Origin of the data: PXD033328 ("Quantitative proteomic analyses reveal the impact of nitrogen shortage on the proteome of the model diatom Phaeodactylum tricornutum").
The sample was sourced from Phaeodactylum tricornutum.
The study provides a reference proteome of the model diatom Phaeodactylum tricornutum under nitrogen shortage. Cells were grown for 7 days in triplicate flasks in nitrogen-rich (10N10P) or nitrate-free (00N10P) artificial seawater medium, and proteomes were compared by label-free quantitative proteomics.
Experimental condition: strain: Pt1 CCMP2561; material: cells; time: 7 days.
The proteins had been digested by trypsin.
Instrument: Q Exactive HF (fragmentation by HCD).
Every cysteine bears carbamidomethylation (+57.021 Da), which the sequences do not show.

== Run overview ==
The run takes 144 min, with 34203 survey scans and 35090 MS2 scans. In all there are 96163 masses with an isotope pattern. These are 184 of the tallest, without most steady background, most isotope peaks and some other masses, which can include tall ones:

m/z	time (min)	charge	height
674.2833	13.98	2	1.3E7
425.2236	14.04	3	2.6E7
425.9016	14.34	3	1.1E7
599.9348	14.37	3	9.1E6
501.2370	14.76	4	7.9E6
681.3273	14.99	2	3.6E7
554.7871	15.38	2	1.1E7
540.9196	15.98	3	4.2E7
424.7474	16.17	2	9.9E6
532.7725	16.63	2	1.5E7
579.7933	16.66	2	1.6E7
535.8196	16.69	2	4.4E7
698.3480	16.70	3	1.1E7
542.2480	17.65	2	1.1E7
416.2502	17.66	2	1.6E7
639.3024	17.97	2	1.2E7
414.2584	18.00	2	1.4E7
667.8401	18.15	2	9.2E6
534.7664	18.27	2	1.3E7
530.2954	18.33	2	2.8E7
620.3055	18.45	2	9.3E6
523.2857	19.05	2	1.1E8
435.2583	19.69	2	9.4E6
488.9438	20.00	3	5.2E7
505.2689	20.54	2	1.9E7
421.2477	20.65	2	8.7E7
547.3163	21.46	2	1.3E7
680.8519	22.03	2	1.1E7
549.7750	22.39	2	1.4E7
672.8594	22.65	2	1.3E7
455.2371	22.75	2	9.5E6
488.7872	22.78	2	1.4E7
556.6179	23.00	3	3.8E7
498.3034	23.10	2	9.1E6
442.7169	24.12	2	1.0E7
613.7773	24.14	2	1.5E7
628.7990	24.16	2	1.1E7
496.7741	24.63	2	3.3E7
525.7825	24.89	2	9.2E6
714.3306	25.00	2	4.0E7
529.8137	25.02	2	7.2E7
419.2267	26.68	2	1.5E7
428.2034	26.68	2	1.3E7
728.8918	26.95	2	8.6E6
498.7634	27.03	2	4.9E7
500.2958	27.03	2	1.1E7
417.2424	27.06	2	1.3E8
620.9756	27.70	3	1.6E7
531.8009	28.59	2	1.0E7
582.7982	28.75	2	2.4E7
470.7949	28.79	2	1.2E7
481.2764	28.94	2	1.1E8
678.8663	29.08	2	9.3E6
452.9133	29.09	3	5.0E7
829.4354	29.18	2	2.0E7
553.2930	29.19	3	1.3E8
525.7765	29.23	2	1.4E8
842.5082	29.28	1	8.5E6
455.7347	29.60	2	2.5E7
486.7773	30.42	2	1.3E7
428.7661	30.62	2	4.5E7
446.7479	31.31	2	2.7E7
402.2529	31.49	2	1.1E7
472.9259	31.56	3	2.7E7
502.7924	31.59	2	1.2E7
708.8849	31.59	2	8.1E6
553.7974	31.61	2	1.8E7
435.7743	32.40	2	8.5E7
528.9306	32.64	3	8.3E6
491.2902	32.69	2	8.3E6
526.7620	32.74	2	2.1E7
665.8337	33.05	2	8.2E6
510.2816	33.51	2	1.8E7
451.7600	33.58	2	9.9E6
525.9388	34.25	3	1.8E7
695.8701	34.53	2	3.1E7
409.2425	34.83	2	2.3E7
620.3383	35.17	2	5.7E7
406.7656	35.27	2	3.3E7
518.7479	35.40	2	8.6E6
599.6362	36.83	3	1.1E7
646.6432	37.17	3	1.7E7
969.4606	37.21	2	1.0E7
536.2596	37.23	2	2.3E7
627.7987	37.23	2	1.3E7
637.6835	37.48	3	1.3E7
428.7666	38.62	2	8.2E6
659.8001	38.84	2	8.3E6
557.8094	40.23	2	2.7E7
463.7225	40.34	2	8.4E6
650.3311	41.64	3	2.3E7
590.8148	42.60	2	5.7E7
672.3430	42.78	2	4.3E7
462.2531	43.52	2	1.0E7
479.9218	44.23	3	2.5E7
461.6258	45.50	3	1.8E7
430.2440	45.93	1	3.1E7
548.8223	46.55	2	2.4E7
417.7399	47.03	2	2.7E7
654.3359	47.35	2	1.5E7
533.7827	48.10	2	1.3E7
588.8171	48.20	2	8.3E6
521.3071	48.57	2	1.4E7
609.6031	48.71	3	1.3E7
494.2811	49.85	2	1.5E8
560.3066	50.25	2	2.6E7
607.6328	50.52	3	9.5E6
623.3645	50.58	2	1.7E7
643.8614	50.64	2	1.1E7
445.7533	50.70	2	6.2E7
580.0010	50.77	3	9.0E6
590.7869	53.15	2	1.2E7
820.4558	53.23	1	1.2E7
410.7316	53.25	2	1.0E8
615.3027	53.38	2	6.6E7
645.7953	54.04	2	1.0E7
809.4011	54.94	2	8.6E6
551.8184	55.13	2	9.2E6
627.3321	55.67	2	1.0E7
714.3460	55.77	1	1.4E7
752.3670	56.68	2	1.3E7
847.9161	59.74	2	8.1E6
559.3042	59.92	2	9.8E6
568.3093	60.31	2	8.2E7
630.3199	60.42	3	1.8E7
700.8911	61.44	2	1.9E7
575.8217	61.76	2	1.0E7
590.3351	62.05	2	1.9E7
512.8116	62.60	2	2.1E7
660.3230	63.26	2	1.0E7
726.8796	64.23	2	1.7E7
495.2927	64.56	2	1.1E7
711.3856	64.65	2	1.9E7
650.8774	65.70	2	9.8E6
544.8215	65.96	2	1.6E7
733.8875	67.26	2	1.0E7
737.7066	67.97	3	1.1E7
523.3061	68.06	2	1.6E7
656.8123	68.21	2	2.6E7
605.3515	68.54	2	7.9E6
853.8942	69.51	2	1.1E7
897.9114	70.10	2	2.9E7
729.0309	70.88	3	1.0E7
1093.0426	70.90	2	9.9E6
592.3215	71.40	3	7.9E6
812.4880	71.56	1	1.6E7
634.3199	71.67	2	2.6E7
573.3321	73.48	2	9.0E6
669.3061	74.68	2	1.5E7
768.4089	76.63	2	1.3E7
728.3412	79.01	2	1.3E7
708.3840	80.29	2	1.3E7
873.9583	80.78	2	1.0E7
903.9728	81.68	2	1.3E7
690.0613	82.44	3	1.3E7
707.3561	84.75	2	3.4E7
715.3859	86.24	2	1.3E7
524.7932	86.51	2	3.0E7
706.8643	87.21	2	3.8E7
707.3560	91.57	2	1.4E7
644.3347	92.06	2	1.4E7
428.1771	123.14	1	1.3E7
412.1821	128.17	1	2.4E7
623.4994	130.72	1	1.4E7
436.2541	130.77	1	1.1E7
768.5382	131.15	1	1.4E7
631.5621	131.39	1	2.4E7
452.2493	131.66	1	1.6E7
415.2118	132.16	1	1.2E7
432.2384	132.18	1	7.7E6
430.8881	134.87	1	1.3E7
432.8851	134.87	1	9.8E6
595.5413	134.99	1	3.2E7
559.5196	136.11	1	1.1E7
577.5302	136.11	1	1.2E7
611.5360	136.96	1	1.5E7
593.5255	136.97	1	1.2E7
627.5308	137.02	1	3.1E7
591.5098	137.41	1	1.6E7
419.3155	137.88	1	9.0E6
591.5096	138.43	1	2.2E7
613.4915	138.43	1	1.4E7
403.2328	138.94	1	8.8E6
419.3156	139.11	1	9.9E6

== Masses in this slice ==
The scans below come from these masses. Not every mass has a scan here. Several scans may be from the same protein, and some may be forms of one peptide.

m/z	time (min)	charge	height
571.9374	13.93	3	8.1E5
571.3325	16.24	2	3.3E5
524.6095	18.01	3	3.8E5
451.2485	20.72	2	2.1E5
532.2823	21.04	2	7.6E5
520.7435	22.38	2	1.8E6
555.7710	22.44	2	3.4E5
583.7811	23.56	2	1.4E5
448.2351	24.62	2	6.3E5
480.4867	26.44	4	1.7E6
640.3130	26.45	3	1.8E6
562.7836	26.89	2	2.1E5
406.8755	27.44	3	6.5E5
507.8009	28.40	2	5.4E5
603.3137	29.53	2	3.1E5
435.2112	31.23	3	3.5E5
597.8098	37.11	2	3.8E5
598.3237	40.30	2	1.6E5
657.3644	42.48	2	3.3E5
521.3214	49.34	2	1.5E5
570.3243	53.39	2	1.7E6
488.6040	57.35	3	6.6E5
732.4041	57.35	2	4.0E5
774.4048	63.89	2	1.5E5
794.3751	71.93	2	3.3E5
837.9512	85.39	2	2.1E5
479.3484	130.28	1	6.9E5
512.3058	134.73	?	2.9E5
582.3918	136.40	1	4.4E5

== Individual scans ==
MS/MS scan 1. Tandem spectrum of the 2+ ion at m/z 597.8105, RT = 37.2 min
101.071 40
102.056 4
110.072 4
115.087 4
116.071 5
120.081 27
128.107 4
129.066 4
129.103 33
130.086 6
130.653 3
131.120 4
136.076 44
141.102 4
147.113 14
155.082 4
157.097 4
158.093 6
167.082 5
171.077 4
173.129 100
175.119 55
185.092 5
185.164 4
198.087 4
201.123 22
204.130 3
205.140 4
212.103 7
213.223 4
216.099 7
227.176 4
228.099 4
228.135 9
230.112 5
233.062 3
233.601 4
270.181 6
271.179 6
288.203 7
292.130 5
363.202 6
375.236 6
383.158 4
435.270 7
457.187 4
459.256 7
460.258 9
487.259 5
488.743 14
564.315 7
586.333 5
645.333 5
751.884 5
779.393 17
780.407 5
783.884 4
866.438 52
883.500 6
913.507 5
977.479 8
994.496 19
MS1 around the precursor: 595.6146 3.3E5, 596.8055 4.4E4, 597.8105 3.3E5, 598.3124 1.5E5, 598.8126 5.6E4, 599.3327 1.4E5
Fragment ions: 175.119 = y(1), 288.203 = y(2), 435.270 = y(3), 564.315 = y(4), 866.438 = y(7), 994.496 = y(8), 201.123 = b(2), 158.093 = y(1)-17, 271.179 = y(2)-17, 488.743 = y(8)-18^2, 173.129 = a(2), 198.087 = internal QS-18, 216.099 = internal QS, 101.071 = imm(Q), 102.056 = imm(E), 120.081 = imm(F)
Ranking:
  SLQSSQEFLR (99%)
Protein: Nucleoporin Nup54 alpha-helical domain-containing protein (PTTT1_LOCUS25938, A0A8J9X429)

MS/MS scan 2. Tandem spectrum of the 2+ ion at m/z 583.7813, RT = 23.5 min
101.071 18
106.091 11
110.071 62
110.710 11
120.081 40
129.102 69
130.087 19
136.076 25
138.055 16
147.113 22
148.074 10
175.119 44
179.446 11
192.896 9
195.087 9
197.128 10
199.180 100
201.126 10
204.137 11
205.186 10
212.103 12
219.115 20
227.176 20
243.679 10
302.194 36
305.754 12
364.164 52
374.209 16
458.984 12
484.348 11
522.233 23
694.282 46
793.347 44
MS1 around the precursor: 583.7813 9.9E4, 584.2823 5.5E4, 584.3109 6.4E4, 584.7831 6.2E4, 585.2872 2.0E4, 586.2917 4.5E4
Fragment ions: 147.113 = y(1), 204.137 = y(2), 364.164 = y(3), 522.233 = y(5), 694.282 = y(7), 793.347 = y(8), 227.176 = b(2), 374.209 = b(3), 129.102 = y(1)-18, 130.087 = y(1)-17, 199.180 = a(2)
Ranking:
  LLM(ox)VGDSACGK (99%)
Protein: Uncharacterized protein (PtRabX1, B7S3S7)

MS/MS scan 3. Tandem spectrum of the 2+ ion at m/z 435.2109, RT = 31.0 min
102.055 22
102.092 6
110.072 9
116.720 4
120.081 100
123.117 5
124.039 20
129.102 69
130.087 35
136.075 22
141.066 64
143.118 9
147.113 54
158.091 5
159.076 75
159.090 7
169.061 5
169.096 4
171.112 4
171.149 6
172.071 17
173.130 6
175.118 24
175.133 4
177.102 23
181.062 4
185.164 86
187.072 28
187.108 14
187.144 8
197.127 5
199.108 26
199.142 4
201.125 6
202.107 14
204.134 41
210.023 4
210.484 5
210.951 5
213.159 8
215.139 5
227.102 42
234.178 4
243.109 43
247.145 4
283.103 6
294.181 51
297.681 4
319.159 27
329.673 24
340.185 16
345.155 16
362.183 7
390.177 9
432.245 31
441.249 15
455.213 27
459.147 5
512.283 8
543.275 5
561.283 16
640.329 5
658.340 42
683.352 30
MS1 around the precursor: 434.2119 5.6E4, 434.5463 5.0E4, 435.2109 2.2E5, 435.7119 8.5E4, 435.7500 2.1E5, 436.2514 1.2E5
Fragment ions: 147.113 = y(1), 294.181 = y(2), 441.249 = y(3), 512.283 = y(4), 683.352 = y(6), 187.072 = b(2), 129.102 = y(1)-18, 130.087 = y(1)-17, 169.061 = b(2)-18, 159.076 = a(2), 243.109 = internal GNA, 390.177 = internal GNAF, 102.055 = imm(E), 120.081 = imm(F)
Ranking:
  GEGNAFFK (80%)
Protein: Uncharacterized protein (PTTT1_LOCUS17549, A0A8J9X3T6), if the peptide is right

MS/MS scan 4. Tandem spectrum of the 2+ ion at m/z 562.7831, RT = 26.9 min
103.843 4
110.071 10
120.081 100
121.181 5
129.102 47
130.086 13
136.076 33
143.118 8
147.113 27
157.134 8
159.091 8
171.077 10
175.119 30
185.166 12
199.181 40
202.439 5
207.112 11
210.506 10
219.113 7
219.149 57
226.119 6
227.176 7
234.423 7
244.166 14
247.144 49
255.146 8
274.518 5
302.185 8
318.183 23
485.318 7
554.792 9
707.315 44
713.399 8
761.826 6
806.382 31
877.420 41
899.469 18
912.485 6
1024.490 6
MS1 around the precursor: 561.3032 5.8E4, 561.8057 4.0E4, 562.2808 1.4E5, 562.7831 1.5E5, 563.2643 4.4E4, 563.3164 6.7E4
Fragment ions: 175.119 = y(1), 707.315 = y(6), 806.382 = y(7), 877.420 = y(8), 1024.490 = y(9), 247.144 = b(2), 318.183 = b(3), 255.146 = y(2)-17, 219.149 = a(2), 219.113 = internal FA, 120.081 = imm(F)
Ranking:
  VFAVSTCSPR selected as M+1 (99%)
Protein: Translation initiation factor beta propellor-like domain-containing protein (PHATRDRAFT_48306, B7G6P3)

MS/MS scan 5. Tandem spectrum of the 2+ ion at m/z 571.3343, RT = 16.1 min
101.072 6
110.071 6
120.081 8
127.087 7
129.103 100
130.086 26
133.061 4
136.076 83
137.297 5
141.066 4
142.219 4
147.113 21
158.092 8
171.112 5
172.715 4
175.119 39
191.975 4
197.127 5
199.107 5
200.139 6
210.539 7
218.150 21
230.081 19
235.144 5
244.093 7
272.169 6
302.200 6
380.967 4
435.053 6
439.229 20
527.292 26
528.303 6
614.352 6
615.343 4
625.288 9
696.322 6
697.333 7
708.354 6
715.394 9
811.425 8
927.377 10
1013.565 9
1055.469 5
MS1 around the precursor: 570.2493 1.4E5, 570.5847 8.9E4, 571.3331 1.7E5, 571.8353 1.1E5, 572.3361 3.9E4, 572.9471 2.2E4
Fragment ions: 147.113 = y(1), 218.150 = y(2), 614.352 = y(6), 715.394 = y(7), 1013.565 = y(10), 200.139 = b(2), 811.425 = b(8), 129.103 = y(1)-18, 130.086 = y(1)-17
Ranking:
  KANLTGPEIAK (99%)
Protein: Uncharacterized protein (PTTT1_LOCUS17549, A0A8J9X3T6)

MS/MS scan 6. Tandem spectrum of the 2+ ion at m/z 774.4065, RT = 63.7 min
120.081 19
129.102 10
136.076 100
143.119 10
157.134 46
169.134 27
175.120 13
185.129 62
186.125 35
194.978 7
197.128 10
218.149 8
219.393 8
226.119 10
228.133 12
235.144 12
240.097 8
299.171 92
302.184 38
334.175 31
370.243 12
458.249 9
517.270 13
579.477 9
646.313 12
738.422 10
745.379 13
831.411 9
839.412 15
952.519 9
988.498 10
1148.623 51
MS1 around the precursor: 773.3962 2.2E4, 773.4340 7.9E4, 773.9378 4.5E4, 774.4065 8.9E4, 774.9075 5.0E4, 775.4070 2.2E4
Fragment ions: 218.149 = y(2), 517.270 = y(6), 646.313 = y(7), 745.379 = y(8), 334.175 = b(3), 129.102 = y(1)-18, 143.119 = a(2), 136.076 = imm(Y)
Ranking:
  GIYVQELVEGGNAAK (90%)
Protein: PDZ domain-containing protein (PHATRDRAFT_48329, B7G6R9)

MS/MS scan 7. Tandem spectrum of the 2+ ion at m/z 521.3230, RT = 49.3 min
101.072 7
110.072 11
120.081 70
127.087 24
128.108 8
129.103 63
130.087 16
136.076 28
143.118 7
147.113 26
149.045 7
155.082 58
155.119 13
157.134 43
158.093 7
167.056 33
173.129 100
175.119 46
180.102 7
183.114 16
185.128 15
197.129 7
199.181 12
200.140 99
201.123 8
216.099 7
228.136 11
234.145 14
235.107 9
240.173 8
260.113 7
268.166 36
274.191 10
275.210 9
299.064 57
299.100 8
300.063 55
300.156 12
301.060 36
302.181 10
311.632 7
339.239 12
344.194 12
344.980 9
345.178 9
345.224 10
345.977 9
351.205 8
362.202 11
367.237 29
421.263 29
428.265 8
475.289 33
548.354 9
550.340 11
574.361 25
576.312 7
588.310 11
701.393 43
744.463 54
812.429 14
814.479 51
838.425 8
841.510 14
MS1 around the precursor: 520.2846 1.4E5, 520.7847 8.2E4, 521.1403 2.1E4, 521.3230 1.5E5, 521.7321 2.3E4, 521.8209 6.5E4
Fragment ions: 147.113 = y(1), 234.145 = y(2), 362.202 = y(3), 475.289 = y(4), 574.361 = y(5), 744.463 = y(7), 841.510 = y(8), 421.263 = y(8)^2, 201.123 = b(2), 129.103 = y(1)-18, 130.087 = y(1)-17, 344.194 = y(3)-18, 345.178 = y(3)-17, 183.114 = b(2)-18, 173.129 = a(2), 268.166 = internal IPG, 367.237 = internal PGLV, 101.072 = imm(Q)
Ranking:
  SIPGLVIQSK (90%)
Protein: Translation initiation factor beta propellor-like domain-containing protein (PHATRDRAFT_48306, B7G6P3)

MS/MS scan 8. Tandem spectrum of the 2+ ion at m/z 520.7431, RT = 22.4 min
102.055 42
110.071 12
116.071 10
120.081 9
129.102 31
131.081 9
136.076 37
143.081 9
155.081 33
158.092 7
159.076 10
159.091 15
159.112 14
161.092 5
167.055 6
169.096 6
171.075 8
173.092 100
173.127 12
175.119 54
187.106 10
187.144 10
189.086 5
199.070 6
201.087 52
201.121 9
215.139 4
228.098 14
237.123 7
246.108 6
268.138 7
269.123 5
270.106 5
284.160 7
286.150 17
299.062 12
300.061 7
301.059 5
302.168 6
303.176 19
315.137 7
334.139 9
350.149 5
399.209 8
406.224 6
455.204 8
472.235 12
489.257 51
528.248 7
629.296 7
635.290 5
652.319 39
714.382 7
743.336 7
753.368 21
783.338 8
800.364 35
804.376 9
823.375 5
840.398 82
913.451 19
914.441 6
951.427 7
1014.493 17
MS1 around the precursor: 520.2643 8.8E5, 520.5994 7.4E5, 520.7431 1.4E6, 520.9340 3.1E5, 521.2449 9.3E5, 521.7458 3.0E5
Fragment ions: 175.119 = y(1), 303.176 = y(2), 489.257 = y(3), 652.319 = y(4), 753.368 = y(5), 840.398 = y(6), 201.087 = b(2), 158.092 = y(1)-17, 286.150 = y(2)-17, 635.290 = y(4)-17, 823.375 = y(6)-17, 951.427 = y(7)-18, 270.106 = b(3)-18, 173.092 = a(2), 161.092 = internal ST-28, 171.075 = internal ST-18, 189.086 = internal ST, 350.149 = internal YW, 102.055 = imm(E), 136.076 = imm(Y), 159.091 = imm(W)
Ranking:
  AESTYWQR (99%)
Protein: Uncharacterized protein (PHATRDRAFT_48507, B7G7I0)
Likely co-fragmented peptide: VSSASLTLGNTESHR, 3+, precursor 520.26. Ions: 187.106 = b(2), 399.209 = y(3), 528.248 = y(4), 629.296 = y(5), 743.336 = y(6), 800.364 = y(7), 913.451 = y(8), 1014.493 = y(9)

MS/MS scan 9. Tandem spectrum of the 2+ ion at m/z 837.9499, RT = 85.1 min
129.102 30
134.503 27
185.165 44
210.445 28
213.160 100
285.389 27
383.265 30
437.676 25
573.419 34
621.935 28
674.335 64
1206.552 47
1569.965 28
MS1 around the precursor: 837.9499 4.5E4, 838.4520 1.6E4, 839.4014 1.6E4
Fragment ions: 674.335 = y(6), 213.160 = b(2), 383.265 = b(4), 129.102 = y(1)-18, 185.165 = a(2)
Ranking:
  IVIGLFGTEAPESVDK (60%)
Protein: PPIase cyclophilin-type domain-containing protein (PTTT1_LOCUS19747, A0A8J9TKJ6), if the peptide is right

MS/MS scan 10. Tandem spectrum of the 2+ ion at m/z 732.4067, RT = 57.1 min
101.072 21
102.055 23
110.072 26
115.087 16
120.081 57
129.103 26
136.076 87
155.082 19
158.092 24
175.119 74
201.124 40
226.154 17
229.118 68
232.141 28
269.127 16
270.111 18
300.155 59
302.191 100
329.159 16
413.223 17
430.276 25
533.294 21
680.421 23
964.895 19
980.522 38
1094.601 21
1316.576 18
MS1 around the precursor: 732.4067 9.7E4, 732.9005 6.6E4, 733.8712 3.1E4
Fragment ions: 175.119 = y(1), 232.141 = y(2), 430.276 = y(4), 680.421 = y(6), 980.522 = y(9), 229.118 = b(2), 300.155 = b(3), 158.092 = y(1)-17, 201.124 = a(2), 110.072 = imm(H)
Ranking:
  DLAALNADHIVVGR (90%)
Protein: PPIase cyclophilin-type domain-containing protein (PTTT1_LOCUS19747, A0A8J9TKJ6)

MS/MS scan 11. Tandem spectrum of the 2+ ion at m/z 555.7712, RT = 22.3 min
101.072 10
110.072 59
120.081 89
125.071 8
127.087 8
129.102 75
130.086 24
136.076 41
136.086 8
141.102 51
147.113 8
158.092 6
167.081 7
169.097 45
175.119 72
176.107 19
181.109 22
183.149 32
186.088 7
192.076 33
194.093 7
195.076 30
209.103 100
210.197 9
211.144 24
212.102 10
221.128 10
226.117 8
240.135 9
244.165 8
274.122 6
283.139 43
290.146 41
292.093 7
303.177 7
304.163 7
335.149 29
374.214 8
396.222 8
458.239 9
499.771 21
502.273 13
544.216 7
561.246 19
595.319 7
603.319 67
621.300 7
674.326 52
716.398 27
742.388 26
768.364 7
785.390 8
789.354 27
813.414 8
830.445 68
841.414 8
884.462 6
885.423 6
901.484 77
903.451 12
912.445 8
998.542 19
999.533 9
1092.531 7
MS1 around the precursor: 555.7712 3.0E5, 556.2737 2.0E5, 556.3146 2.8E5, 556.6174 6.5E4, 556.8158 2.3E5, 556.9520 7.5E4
Fragment ions: 175.119 = y(1), 335.149 = y(2), 561.246 = y(4), 674.326 = y(5), 789.354 = y(6), 209.103 = b(2), 158.092 = y(1)-17, 544.216 = y(4)-17, 181.109 = a(2), 110.072 = imm(H)
Ranking:
  AHIDLPECR (99%)
Protein: GTP cyclohydrolase II (PHATRDRAFT_42619, B7FNY5)
Likely co-fragmented peptide: LPANLTQAQR, 2+, precursor 556.32. Ions: 211.144 = b(2), 303.177 = y(2), 374.214 = y(3), 396.222 = b(4), 502.273 = y(4), 603.319 = y(5), 830.445 = y(7), 901.484 = y(8), 998.542 = y(9)

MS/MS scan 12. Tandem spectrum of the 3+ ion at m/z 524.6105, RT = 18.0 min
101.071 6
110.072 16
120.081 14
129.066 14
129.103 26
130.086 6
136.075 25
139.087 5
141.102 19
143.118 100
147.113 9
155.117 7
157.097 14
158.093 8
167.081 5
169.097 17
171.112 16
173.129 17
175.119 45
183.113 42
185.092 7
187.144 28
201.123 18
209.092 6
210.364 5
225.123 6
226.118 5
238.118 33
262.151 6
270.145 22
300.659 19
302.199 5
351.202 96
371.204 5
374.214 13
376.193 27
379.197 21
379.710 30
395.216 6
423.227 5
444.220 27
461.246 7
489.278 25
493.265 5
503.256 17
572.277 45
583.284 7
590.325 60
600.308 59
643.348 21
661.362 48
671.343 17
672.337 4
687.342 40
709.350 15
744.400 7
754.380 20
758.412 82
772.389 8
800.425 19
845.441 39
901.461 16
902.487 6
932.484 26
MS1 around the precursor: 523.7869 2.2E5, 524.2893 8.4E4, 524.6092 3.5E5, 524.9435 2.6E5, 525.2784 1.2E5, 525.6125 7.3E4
Fragment ions: 175.119 = y(1), 374.214 = y(3), 503.256 = y(4), 600.308 = y(5), 300.659 = y(5)^2, 687.342 = y(6), 800.425 = y(7), 901.461 = y(8), 158.093 = b(3)^2, 444.220 = b(4), 572.277 = b(5), 671.343 = b(6), 772.389 = b(7), 583.284 = y(5)-17, 754.380 = b(7)-18, 643.348 = a(6), 744.400 = a(7), 101.071 = imm(Q)
Ranking:
  RTGEQVTLSPEQAR (99%)
Protein: Peptidyl-prolyl cis-trans isomerase (PHATRDRAFT_28730, B7G3B3)
Likely co-fragmented peptide: LSSPATLNSR, 2+, precursor 523.28. Ions: 201.123 = b(2), 262.151 = y(2), 376.193 = y(3), 489.278 = y(4), 590.325 = y(5), 661.362 = y(6), 758.412 = y(7), 845.441 = y(8)

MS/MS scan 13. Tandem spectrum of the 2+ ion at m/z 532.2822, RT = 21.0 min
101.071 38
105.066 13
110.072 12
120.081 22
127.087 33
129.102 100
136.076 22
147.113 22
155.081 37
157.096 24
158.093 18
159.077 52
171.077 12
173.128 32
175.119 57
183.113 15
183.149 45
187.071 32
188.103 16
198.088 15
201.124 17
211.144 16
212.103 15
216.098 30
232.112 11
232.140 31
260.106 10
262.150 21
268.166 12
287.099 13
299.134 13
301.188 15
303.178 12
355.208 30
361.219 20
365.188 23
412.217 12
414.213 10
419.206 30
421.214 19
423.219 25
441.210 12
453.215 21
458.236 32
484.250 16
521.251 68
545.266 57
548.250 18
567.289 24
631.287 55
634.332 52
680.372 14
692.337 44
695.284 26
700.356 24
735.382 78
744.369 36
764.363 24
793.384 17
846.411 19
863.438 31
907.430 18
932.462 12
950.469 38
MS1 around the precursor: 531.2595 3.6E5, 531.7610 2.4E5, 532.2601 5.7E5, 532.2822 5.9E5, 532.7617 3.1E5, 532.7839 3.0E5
Fragment ions: 175.119 = y(1), 262.150 = y(2), 361.219 = y(3), 521.251 = y(4), 634.332 = y(5), 735.382 = y(6), 863.438 = y(7), 950.469 = y(8), 201.124 = b(2), 158.093 = y(1)-17, 846.411 = y(7)-17, 423.219 = y(7)-18^2, 932.462 = y(8)-18, 183.113 = b(2)-18, 412.217 = b(4)-18, 173.128 = a(2), 301.188 = a(3), 101.071 = imm(Q)
Ranking:
  LSQTICVSR (99%)
Protein: Large ribosomal subunit protein bL35c (rpl35, A0T0F5)

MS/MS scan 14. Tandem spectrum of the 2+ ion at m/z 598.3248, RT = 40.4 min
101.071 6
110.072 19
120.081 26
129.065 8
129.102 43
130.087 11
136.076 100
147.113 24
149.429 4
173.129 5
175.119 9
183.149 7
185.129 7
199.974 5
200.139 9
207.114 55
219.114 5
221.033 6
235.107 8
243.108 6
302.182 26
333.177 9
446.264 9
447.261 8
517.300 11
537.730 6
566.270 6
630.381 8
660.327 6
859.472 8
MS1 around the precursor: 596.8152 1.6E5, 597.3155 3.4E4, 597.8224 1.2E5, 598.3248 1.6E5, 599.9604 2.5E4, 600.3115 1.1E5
Fragment ions: 147.113 = y(1), 333.177 = y(3), 446.264 = y(4), 517.300 = y(5), 630.381 = y(6), 859.472 = y(9), 235.107 = b(2), 129.102 = y(1)-18, 130.087 = y(1)-17, 660.327 = b(7)-18, 207.114 = a(2), 185.129 = internal AL, 136.076 = imm(Y)
Ranking:
  AYTGTALALADK selected as M+1 (99%)
Protein: Nucleoporin Nup54 alpha-helical domain-containing protein (PTTT1_LOCUS25938, A0A8J9X429)

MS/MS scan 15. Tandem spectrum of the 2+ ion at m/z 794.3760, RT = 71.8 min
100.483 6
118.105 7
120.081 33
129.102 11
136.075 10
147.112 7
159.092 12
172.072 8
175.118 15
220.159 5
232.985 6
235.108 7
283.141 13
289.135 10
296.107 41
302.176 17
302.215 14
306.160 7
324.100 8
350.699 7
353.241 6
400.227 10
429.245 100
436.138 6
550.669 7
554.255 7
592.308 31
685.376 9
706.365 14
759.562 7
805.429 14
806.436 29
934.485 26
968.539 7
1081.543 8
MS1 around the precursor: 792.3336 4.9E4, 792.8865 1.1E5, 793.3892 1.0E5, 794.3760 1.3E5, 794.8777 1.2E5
Fragment ions: 147.112 = y(1), 429.245 = y(5), 592.308 = y(6), 806.436 = y(8), 172.072 = b(2), 129.102 = y(1)-18, 283.141 = internal PGGA, 120.081 = imm(F), 136.075 = imm(Y)
Ranking:
  GNDSGFGFTIYPGGAK (90%)
Protein: PPIase cyclophilin-type domain-containing protein (PTTT1_LOCUS19747, A0A8J9TKJ6)

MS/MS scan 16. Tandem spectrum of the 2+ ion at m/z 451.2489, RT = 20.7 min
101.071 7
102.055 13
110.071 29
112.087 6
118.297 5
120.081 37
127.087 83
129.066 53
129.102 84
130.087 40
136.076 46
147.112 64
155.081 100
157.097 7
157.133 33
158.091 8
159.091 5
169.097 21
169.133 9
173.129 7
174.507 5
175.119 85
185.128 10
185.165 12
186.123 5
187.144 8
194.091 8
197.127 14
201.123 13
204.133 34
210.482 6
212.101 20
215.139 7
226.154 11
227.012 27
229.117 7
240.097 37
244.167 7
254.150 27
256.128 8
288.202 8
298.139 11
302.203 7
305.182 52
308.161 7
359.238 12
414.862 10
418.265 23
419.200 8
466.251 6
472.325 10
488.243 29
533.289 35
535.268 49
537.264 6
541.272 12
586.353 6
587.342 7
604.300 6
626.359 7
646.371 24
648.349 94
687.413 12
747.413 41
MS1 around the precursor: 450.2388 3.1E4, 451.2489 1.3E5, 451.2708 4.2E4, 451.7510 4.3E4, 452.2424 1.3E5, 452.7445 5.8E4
Fragment ions: 175.119 = y(1), 535.268 = y(4), 648.349 = y(5), 747.413 = y(6), 155.081 = b(2), 254.150 = b(3), 158.091 = y(1)-17, 127.087 = a(2), 226.154 = a(3), 112.087 = imm(R-17)
Ranking:
  GPVICTVR (95%)
Protein: GTP cyclohydrolase II (PHATRDRAFT_42619, B7FNY5)

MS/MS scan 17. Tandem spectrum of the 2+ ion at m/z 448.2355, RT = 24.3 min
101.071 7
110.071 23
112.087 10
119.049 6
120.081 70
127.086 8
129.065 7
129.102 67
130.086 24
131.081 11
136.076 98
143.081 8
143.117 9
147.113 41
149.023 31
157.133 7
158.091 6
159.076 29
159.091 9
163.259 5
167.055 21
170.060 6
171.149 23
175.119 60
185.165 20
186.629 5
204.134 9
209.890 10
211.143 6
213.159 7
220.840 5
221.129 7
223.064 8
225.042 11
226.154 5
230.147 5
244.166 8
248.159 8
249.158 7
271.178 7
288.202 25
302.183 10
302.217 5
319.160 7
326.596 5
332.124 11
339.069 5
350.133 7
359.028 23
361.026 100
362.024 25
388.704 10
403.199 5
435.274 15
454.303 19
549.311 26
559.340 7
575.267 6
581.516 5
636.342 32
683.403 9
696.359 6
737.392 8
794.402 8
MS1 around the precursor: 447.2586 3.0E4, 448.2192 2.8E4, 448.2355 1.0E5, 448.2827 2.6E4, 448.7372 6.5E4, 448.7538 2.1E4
Fragment ions: 175.119 = y(1), 288.202 = y(2), 435.274 = y(3), 549.311 = y(4), 636.342 = y(5), 737.392 = y(6), 794.402 = y(7), 159.076 = b(2), 158.091 = y(1)-17, 271.178 = y(2)-17, 388.704 = y(7)-18^2, 131.081 = a(2), 112.087 = imm(R-17), 120.081 = imm(F)
Ranking:
  TGTSNFLR (99%)
Protein: Large ribosomal subunit protein bL35c (rpl35, A0T0F5)

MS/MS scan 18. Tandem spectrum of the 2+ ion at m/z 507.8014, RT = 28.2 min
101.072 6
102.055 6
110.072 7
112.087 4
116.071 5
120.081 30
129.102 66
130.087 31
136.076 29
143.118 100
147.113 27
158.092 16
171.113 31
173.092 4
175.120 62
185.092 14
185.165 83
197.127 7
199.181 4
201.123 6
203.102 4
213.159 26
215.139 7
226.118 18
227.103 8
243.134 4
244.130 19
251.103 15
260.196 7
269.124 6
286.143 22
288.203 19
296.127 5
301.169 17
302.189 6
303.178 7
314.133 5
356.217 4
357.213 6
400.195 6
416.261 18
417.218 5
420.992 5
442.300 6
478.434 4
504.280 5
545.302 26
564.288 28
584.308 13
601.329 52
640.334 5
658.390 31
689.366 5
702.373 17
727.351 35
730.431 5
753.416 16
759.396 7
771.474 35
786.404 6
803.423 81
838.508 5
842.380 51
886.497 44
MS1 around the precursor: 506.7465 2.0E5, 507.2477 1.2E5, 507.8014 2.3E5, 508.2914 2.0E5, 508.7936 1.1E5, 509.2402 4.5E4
Fragment ions: 175.120 = y(1), 303.178 = y(2), 416.261 = y(3), 545.302 = y(4), 658.390 = y(5), 771.474 = y(6), 886.497 = y(7), 244.130 = b(2), 357.213 = b(3), 158.092 = y(1)-17, 226.118 = b(2)-18, 227.103 = b(2)-17, 356.217 = internal LIE, 101.072 = imm(Q), 102.055 = imm(E), 112.087 = imm(R-17)
Ranking:
  KDLIELQR (99%)
Protein: Uncharacterized protein (PTTT1_LOCUS17549, A0A8J9X3T6)
Likely co-fragmented peptide: AVDYFNQR, 2+, precursor 506.75. Ions: 171.113 = b(2), 417.218 = y(3), 564.288 = y(4), 727.351 = y(5), 842.380 = y(6)

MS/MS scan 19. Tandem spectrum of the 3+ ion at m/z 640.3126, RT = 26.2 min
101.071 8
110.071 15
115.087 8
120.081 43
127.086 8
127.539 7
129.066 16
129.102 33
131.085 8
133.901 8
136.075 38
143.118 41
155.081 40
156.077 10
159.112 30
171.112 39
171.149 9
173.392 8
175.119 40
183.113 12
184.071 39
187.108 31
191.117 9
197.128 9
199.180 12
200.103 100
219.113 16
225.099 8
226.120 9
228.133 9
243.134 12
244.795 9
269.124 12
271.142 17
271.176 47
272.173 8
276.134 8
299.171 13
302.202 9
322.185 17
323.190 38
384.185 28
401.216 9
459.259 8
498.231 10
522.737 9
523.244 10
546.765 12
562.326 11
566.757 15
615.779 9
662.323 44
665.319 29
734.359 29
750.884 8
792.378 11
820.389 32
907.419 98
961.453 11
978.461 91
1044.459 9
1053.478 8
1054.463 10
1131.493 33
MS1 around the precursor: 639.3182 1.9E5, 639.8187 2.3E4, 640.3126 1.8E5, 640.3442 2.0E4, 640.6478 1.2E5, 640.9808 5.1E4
Fragment ions: 175.119 = y(1), 562.326 = y(5), 792.378 = y(7), 907.419 = y(8), 1044.459 = y(9), 522.737 = y(9)^2, 1131.493 = y(10), 615.779 = y(11)^2, 665.319 = y(12)^2, 184.071 = b(3)-18, 276.134 = internal GAF, 110.071 = imm(H), 120.081 = imm(F)
Ranking:
  GSGAFAVVVSHDDDKGTTR (90%)
Protein: 60S ribosomal protein L8 (PTTT1_LOCUS7106, A0A8J9X1P9)

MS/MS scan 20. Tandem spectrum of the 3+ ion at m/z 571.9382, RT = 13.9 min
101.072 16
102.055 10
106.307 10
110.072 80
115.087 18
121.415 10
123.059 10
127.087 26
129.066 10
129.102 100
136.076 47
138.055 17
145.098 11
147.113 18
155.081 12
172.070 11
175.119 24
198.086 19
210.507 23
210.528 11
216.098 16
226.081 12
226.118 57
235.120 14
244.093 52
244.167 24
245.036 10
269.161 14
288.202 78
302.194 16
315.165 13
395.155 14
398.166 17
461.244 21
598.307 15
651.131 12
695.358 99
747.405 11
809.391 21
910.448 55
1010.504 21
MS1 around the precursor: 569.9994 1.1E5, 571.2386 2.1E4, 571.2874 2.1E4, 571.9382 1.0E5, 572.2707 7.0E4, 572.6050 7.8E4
Fragment ions: 175.119 = y(1), 461.244 = y(5), 598.307 = y(6), 695.358 = y(7), 910.448 = y(9), 244.093 = b(3), 226.081 = b(3)-18, 398.166 = b(5)-64, 216.098 = a(3), 315.165 = internal VTN, 110.072 = imm(H)
Ranking:
  GDAM(ox)AGSVVTNPHTAGGR (90%)
Protein: Cystathionine gamma-synthase (PHATRDRAFT_49903, B7GC92)

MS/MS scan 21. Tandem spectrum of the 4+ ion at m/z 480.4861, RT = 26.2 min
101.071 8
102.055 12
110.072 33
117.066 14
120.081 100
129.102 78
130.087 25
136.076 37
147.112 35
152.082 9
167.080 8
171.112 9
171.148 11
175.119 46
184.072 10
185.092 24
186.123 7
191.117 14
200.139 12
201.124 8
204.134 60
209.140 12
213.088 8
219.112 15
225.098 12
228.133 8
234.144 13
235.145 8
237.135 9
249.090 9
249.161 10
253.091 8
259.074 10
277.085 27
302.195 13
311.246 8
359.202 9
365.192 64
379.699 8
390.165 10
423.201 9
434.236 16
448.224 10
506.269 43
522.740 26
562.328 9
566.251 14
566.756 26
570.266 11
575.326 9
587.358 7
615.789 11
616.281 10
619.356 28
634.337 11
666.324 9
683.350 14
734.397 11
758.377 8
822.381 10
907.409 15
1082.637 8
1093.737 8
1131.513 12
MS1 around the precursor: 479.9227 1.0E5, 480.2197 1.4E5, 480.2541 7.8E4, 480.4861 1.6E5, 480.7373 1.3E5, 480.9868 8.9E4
Same neutral mass as scan 19, at another charge and at about the same time. Recurring here: scan 19's y(1), y(5), y(8), y(9)^2, y(10) and y(11)^2.
Fragment ions: 175.119 = y(1), 434.236 = y(4), 562.328 = y(5), 907.409 = y(8), 522.740 = y(9)^2, 1131.513 = y(10), 566.251 = y(10)^2, 615.789 = y(11)^2, 822.381 = b(17)^2, 359.202 = y(3)-18, 184.072 = b(3)-18, 117.066 = a(2), 110.072 = imm(H), 120.081 = imm(F)
Ranking:
  GSGAFAVVVSHDDDKGTTR (90%)
Protein: 60S ribosomal protein L8 (PTTT1_LOCUS7106, A0A8J9X1P9)

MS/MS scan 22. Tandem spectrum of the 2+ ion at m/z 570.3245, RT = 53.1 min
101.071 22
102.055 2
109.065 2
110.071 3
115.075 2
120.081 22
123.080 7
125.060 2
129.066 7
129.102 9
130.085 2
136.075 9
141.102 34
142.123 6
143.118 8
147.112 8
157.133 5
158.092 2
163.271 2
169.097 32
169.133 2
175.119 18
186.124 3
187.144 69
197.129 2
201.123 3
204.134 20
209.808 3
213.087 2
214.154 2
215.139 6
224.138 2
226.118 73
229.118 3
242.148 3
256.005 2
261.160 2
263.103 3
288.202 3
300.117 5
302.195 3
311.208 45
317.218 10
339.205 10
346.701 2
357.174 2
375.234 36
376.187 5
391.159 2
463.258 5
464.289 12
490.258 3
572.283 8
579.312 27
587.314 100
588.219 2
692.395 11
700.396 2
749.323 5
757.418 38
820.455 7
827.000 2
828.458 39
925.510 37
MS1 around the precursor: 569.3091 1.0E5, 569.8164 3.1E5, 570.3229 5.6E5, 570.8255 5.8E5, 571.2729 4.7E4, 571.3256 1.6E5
Fragment ions: 175.119 = y(1), 288.202 = y(2), 375.234 = y(3), 490.258 = y(4), 587.314 = y(5), 700.396 = y(6), 757.418 = y(7), 828.458 = y(8), 925.510 = y(9), 463.258 = y(9)^2, 215.139 = b(2), 158.092 = y(1)-17, 197.129 = b(2)-18, 187.144 = a(2), 101.071 = internal AG-28, 129.066 = internal AG, 141.102 = internal PA-28, 169.097 = internal PA, 201.123 = internal SL, 213.087 = internal PD, 226.118 = internal PAG, 242.148 = internal AGI, 300.117 = internal PDS, 339.205 = internal IPAG
Ranking:
  TIPAGIPDSLR (99%)
Protein: Uncharacterized protein (PHATRDRAFT_48507, B7G7I0)

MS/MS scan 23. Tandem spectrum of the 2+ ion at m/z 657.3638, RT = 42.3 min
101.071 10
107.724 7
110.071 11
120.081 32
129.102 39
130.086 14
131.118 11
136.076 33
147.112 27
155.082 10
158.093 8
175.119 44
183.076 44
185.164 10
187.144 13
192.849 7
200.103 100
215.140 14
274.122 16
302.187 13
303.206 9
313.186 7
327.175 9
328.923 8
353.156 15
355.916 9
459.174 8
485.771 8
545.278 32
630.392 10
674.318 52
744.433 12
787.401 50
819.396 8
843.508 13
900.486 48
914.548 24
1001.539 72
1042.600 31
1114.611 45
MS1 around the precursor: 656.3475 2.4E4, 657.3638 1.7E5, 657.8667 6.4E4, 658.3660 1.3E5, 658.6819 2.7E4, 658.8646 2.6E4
Fragment ions: 175.119 = y(1), 545.278 = y(4), 674.318 = y(5), 787.401 = y(6), 900.486 = y(7), 1001.539 = y(8), 1114.611 = y(9), 200.103 = b(2), 313.186 = b(3), 158.093 = y(1)-17, 183.076 = b(2)-17, 187.144 = internal LT-28, 215.140 = internal LT, 101.071 = imm(Q)
Ranking:
  AQLTLLEQQNR (99%)
Protein: BZIP domain-containing protein (PHATRDRAFT_44700, B7FUZ2)

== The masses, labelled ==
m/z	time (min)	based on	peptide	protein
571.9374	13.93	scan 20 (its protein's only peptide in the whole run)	GDAM(ox)AGSVVTNPHTAGGR	Cystathionine gamma-synthase (B7GC92) (rests on one peptide)
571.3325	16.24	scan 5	KANLTGPEIAK	Uncharacterized protein (A0A8J9X3T6)
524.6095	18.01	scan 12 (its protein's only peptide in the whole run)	RTGEQVTLSPEQAR	Peptidyl-prolyl cis-trans isomerase (B7G3B3) (rests on one peptide)
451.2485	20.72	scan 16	GPVICTVR	GTP cyclohydrolase II (B7FNY5)
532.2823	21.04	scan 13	LSQTICVSR	rpl35
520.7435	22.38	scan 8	AESTYWQR	Uncharacterized protein (B7G7I0)
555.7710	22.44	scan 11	AHIDLPECR	GTP cyclohydrolase II (B7FNY5)
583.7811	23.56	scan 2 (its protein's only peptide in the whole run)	LLM(ox)VGDSACGK	PtRabX1 (rests on one peptide)
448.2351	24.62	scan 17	TGTSNFLR	rpl35
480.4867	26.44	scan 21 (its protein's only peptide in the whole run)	GSGAFAVVVSHDDDKGTTR	60S ribosomal protein L8 (A0A8J9X1P9) (rests on one peptide)
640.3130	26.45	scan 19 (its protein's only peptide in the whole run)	GSGAFAVVVSHDDDKGTTR	60S ribosomal protein L8 (A0A8J9X1P9) (rests on one peptide)
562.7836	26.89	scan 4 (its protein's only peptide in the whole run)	VFAVSTCSPR selected as M+1	Translation initiation factor beta propellor-like domain-containing protein (B7G6P3) (rests on one peptide)
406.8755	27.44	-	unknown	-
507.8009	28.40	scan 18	KDLIELQR	Uncharacterized protein (A0A8J9X3T6)
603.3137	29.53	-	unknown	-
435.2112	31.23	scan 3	GEGNAFFK (uncertain)	Uncharacterized protein (A0A8J9X3T6), if the peptide is right
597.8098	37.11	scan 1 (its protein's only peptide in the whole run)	SLQSSQEFLR	Nucleoporin Nup54 alpha-helical domain-containing protein (A0A8J9X429) (rests on one peptide)
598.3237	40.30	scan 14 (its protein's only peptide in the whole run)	AYTGTALALADK selected as M+1	Nucleoporin Nup54 alpha-helical domain-containing protein (A0A8J9X429) (rests on one peptide)
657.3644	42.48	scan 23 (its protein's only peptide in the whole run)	AQLTLLEQQNR	BZIP domain-containing protein (B7FUZ2) (rests on one peptide)
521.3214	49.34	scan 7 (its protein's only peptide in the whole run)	SIPGLVIQSK	Translation initiation factor beta propellor-like domain-containing protein (B7G6P3) (rests on one peptide)
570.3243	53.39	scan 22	TIPAGIPDSLR	Uncharacterized protein (B7G7I0)
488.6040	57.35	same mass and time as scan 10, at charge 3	DLAALNADHIVVGR	PPIase cyclophilin-type domain-containing protein (A0A8J9TKJ6)
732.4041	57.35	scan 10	DLAALNADHIVVGR	PPIase cyclophilin-type domain-containing protein (A0A8J9TKJ6)
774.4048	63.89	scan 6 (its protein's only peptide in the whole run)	GIYVQELVEGGNAAK	PDZ domain-containing protein (B7G6R9) (rests on one peptide)
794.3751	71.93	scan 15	GNDSGFGFTIYPGGAK	PPIase cyclophilin-type domain-containing protein (A0A8J9TKJ6)
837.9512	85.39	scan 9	IVIGLFGTEAPESVDK (uncertain)	PPIase cyclophilin-type domain-containing protein (A0A8J9TKJ6), if the peptide is right
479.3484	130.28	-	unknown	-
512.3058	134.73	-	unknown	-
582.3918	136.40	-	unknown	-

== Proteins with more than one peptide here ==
- Scans 1 and 14: 2 peptides of Nucleoporin Nup54 alpha-helical domain-containing protein (PTTT1_LOCUS25938, A0A8J9X429). These scans cover residues 189-200 and 291-300 of its 395 residues.
- Scans 4 and 7: 2 peptides of Translation initiation factor beta propellor-like domain-containing protein (PHATRDRAFT_48306, B7G6P3). These scans cover residues 438-447 and 590-599 of its 704 residues.
- Scans 5 and 18: 2 peptides of Uncharacterized protein (PTTT1_LOCUS17549, A0A8J9X3T6). These scans cover residues 115-122 and 181-191 of its 304 residues. Scan 3 may belong here too.
- Scans 8 and 22: 2 peptides of Uncharacterized protein (PHATRDRAFT_48507, B7G7I0). These scans cover residues 2-12 and 101-108 of its 114 residues.
- Scans 10 and 15: 2 peptides of PPIase cyclophilin-type domain-containing protein (PTTT1_LOCUS19747, A0A8J9TKJ6). These scans cover residues 268-283 and 288-301 of its 367 residues. Scan 9 may belong here too.
- Scans 11 and 16: 2 peptides of GTP cyclohydrolase II (PHATRDRAFT_42619, B7FNY5). These scans cover residues 85-92 and 202-210 of its 494 residues.
- Scans 13 and 17: 2 peptides of Large ribosomal subunit protein bL35c (rpl35, A0T0F5). These scans cover residues 17-24 and 44-52 of its 64 residues.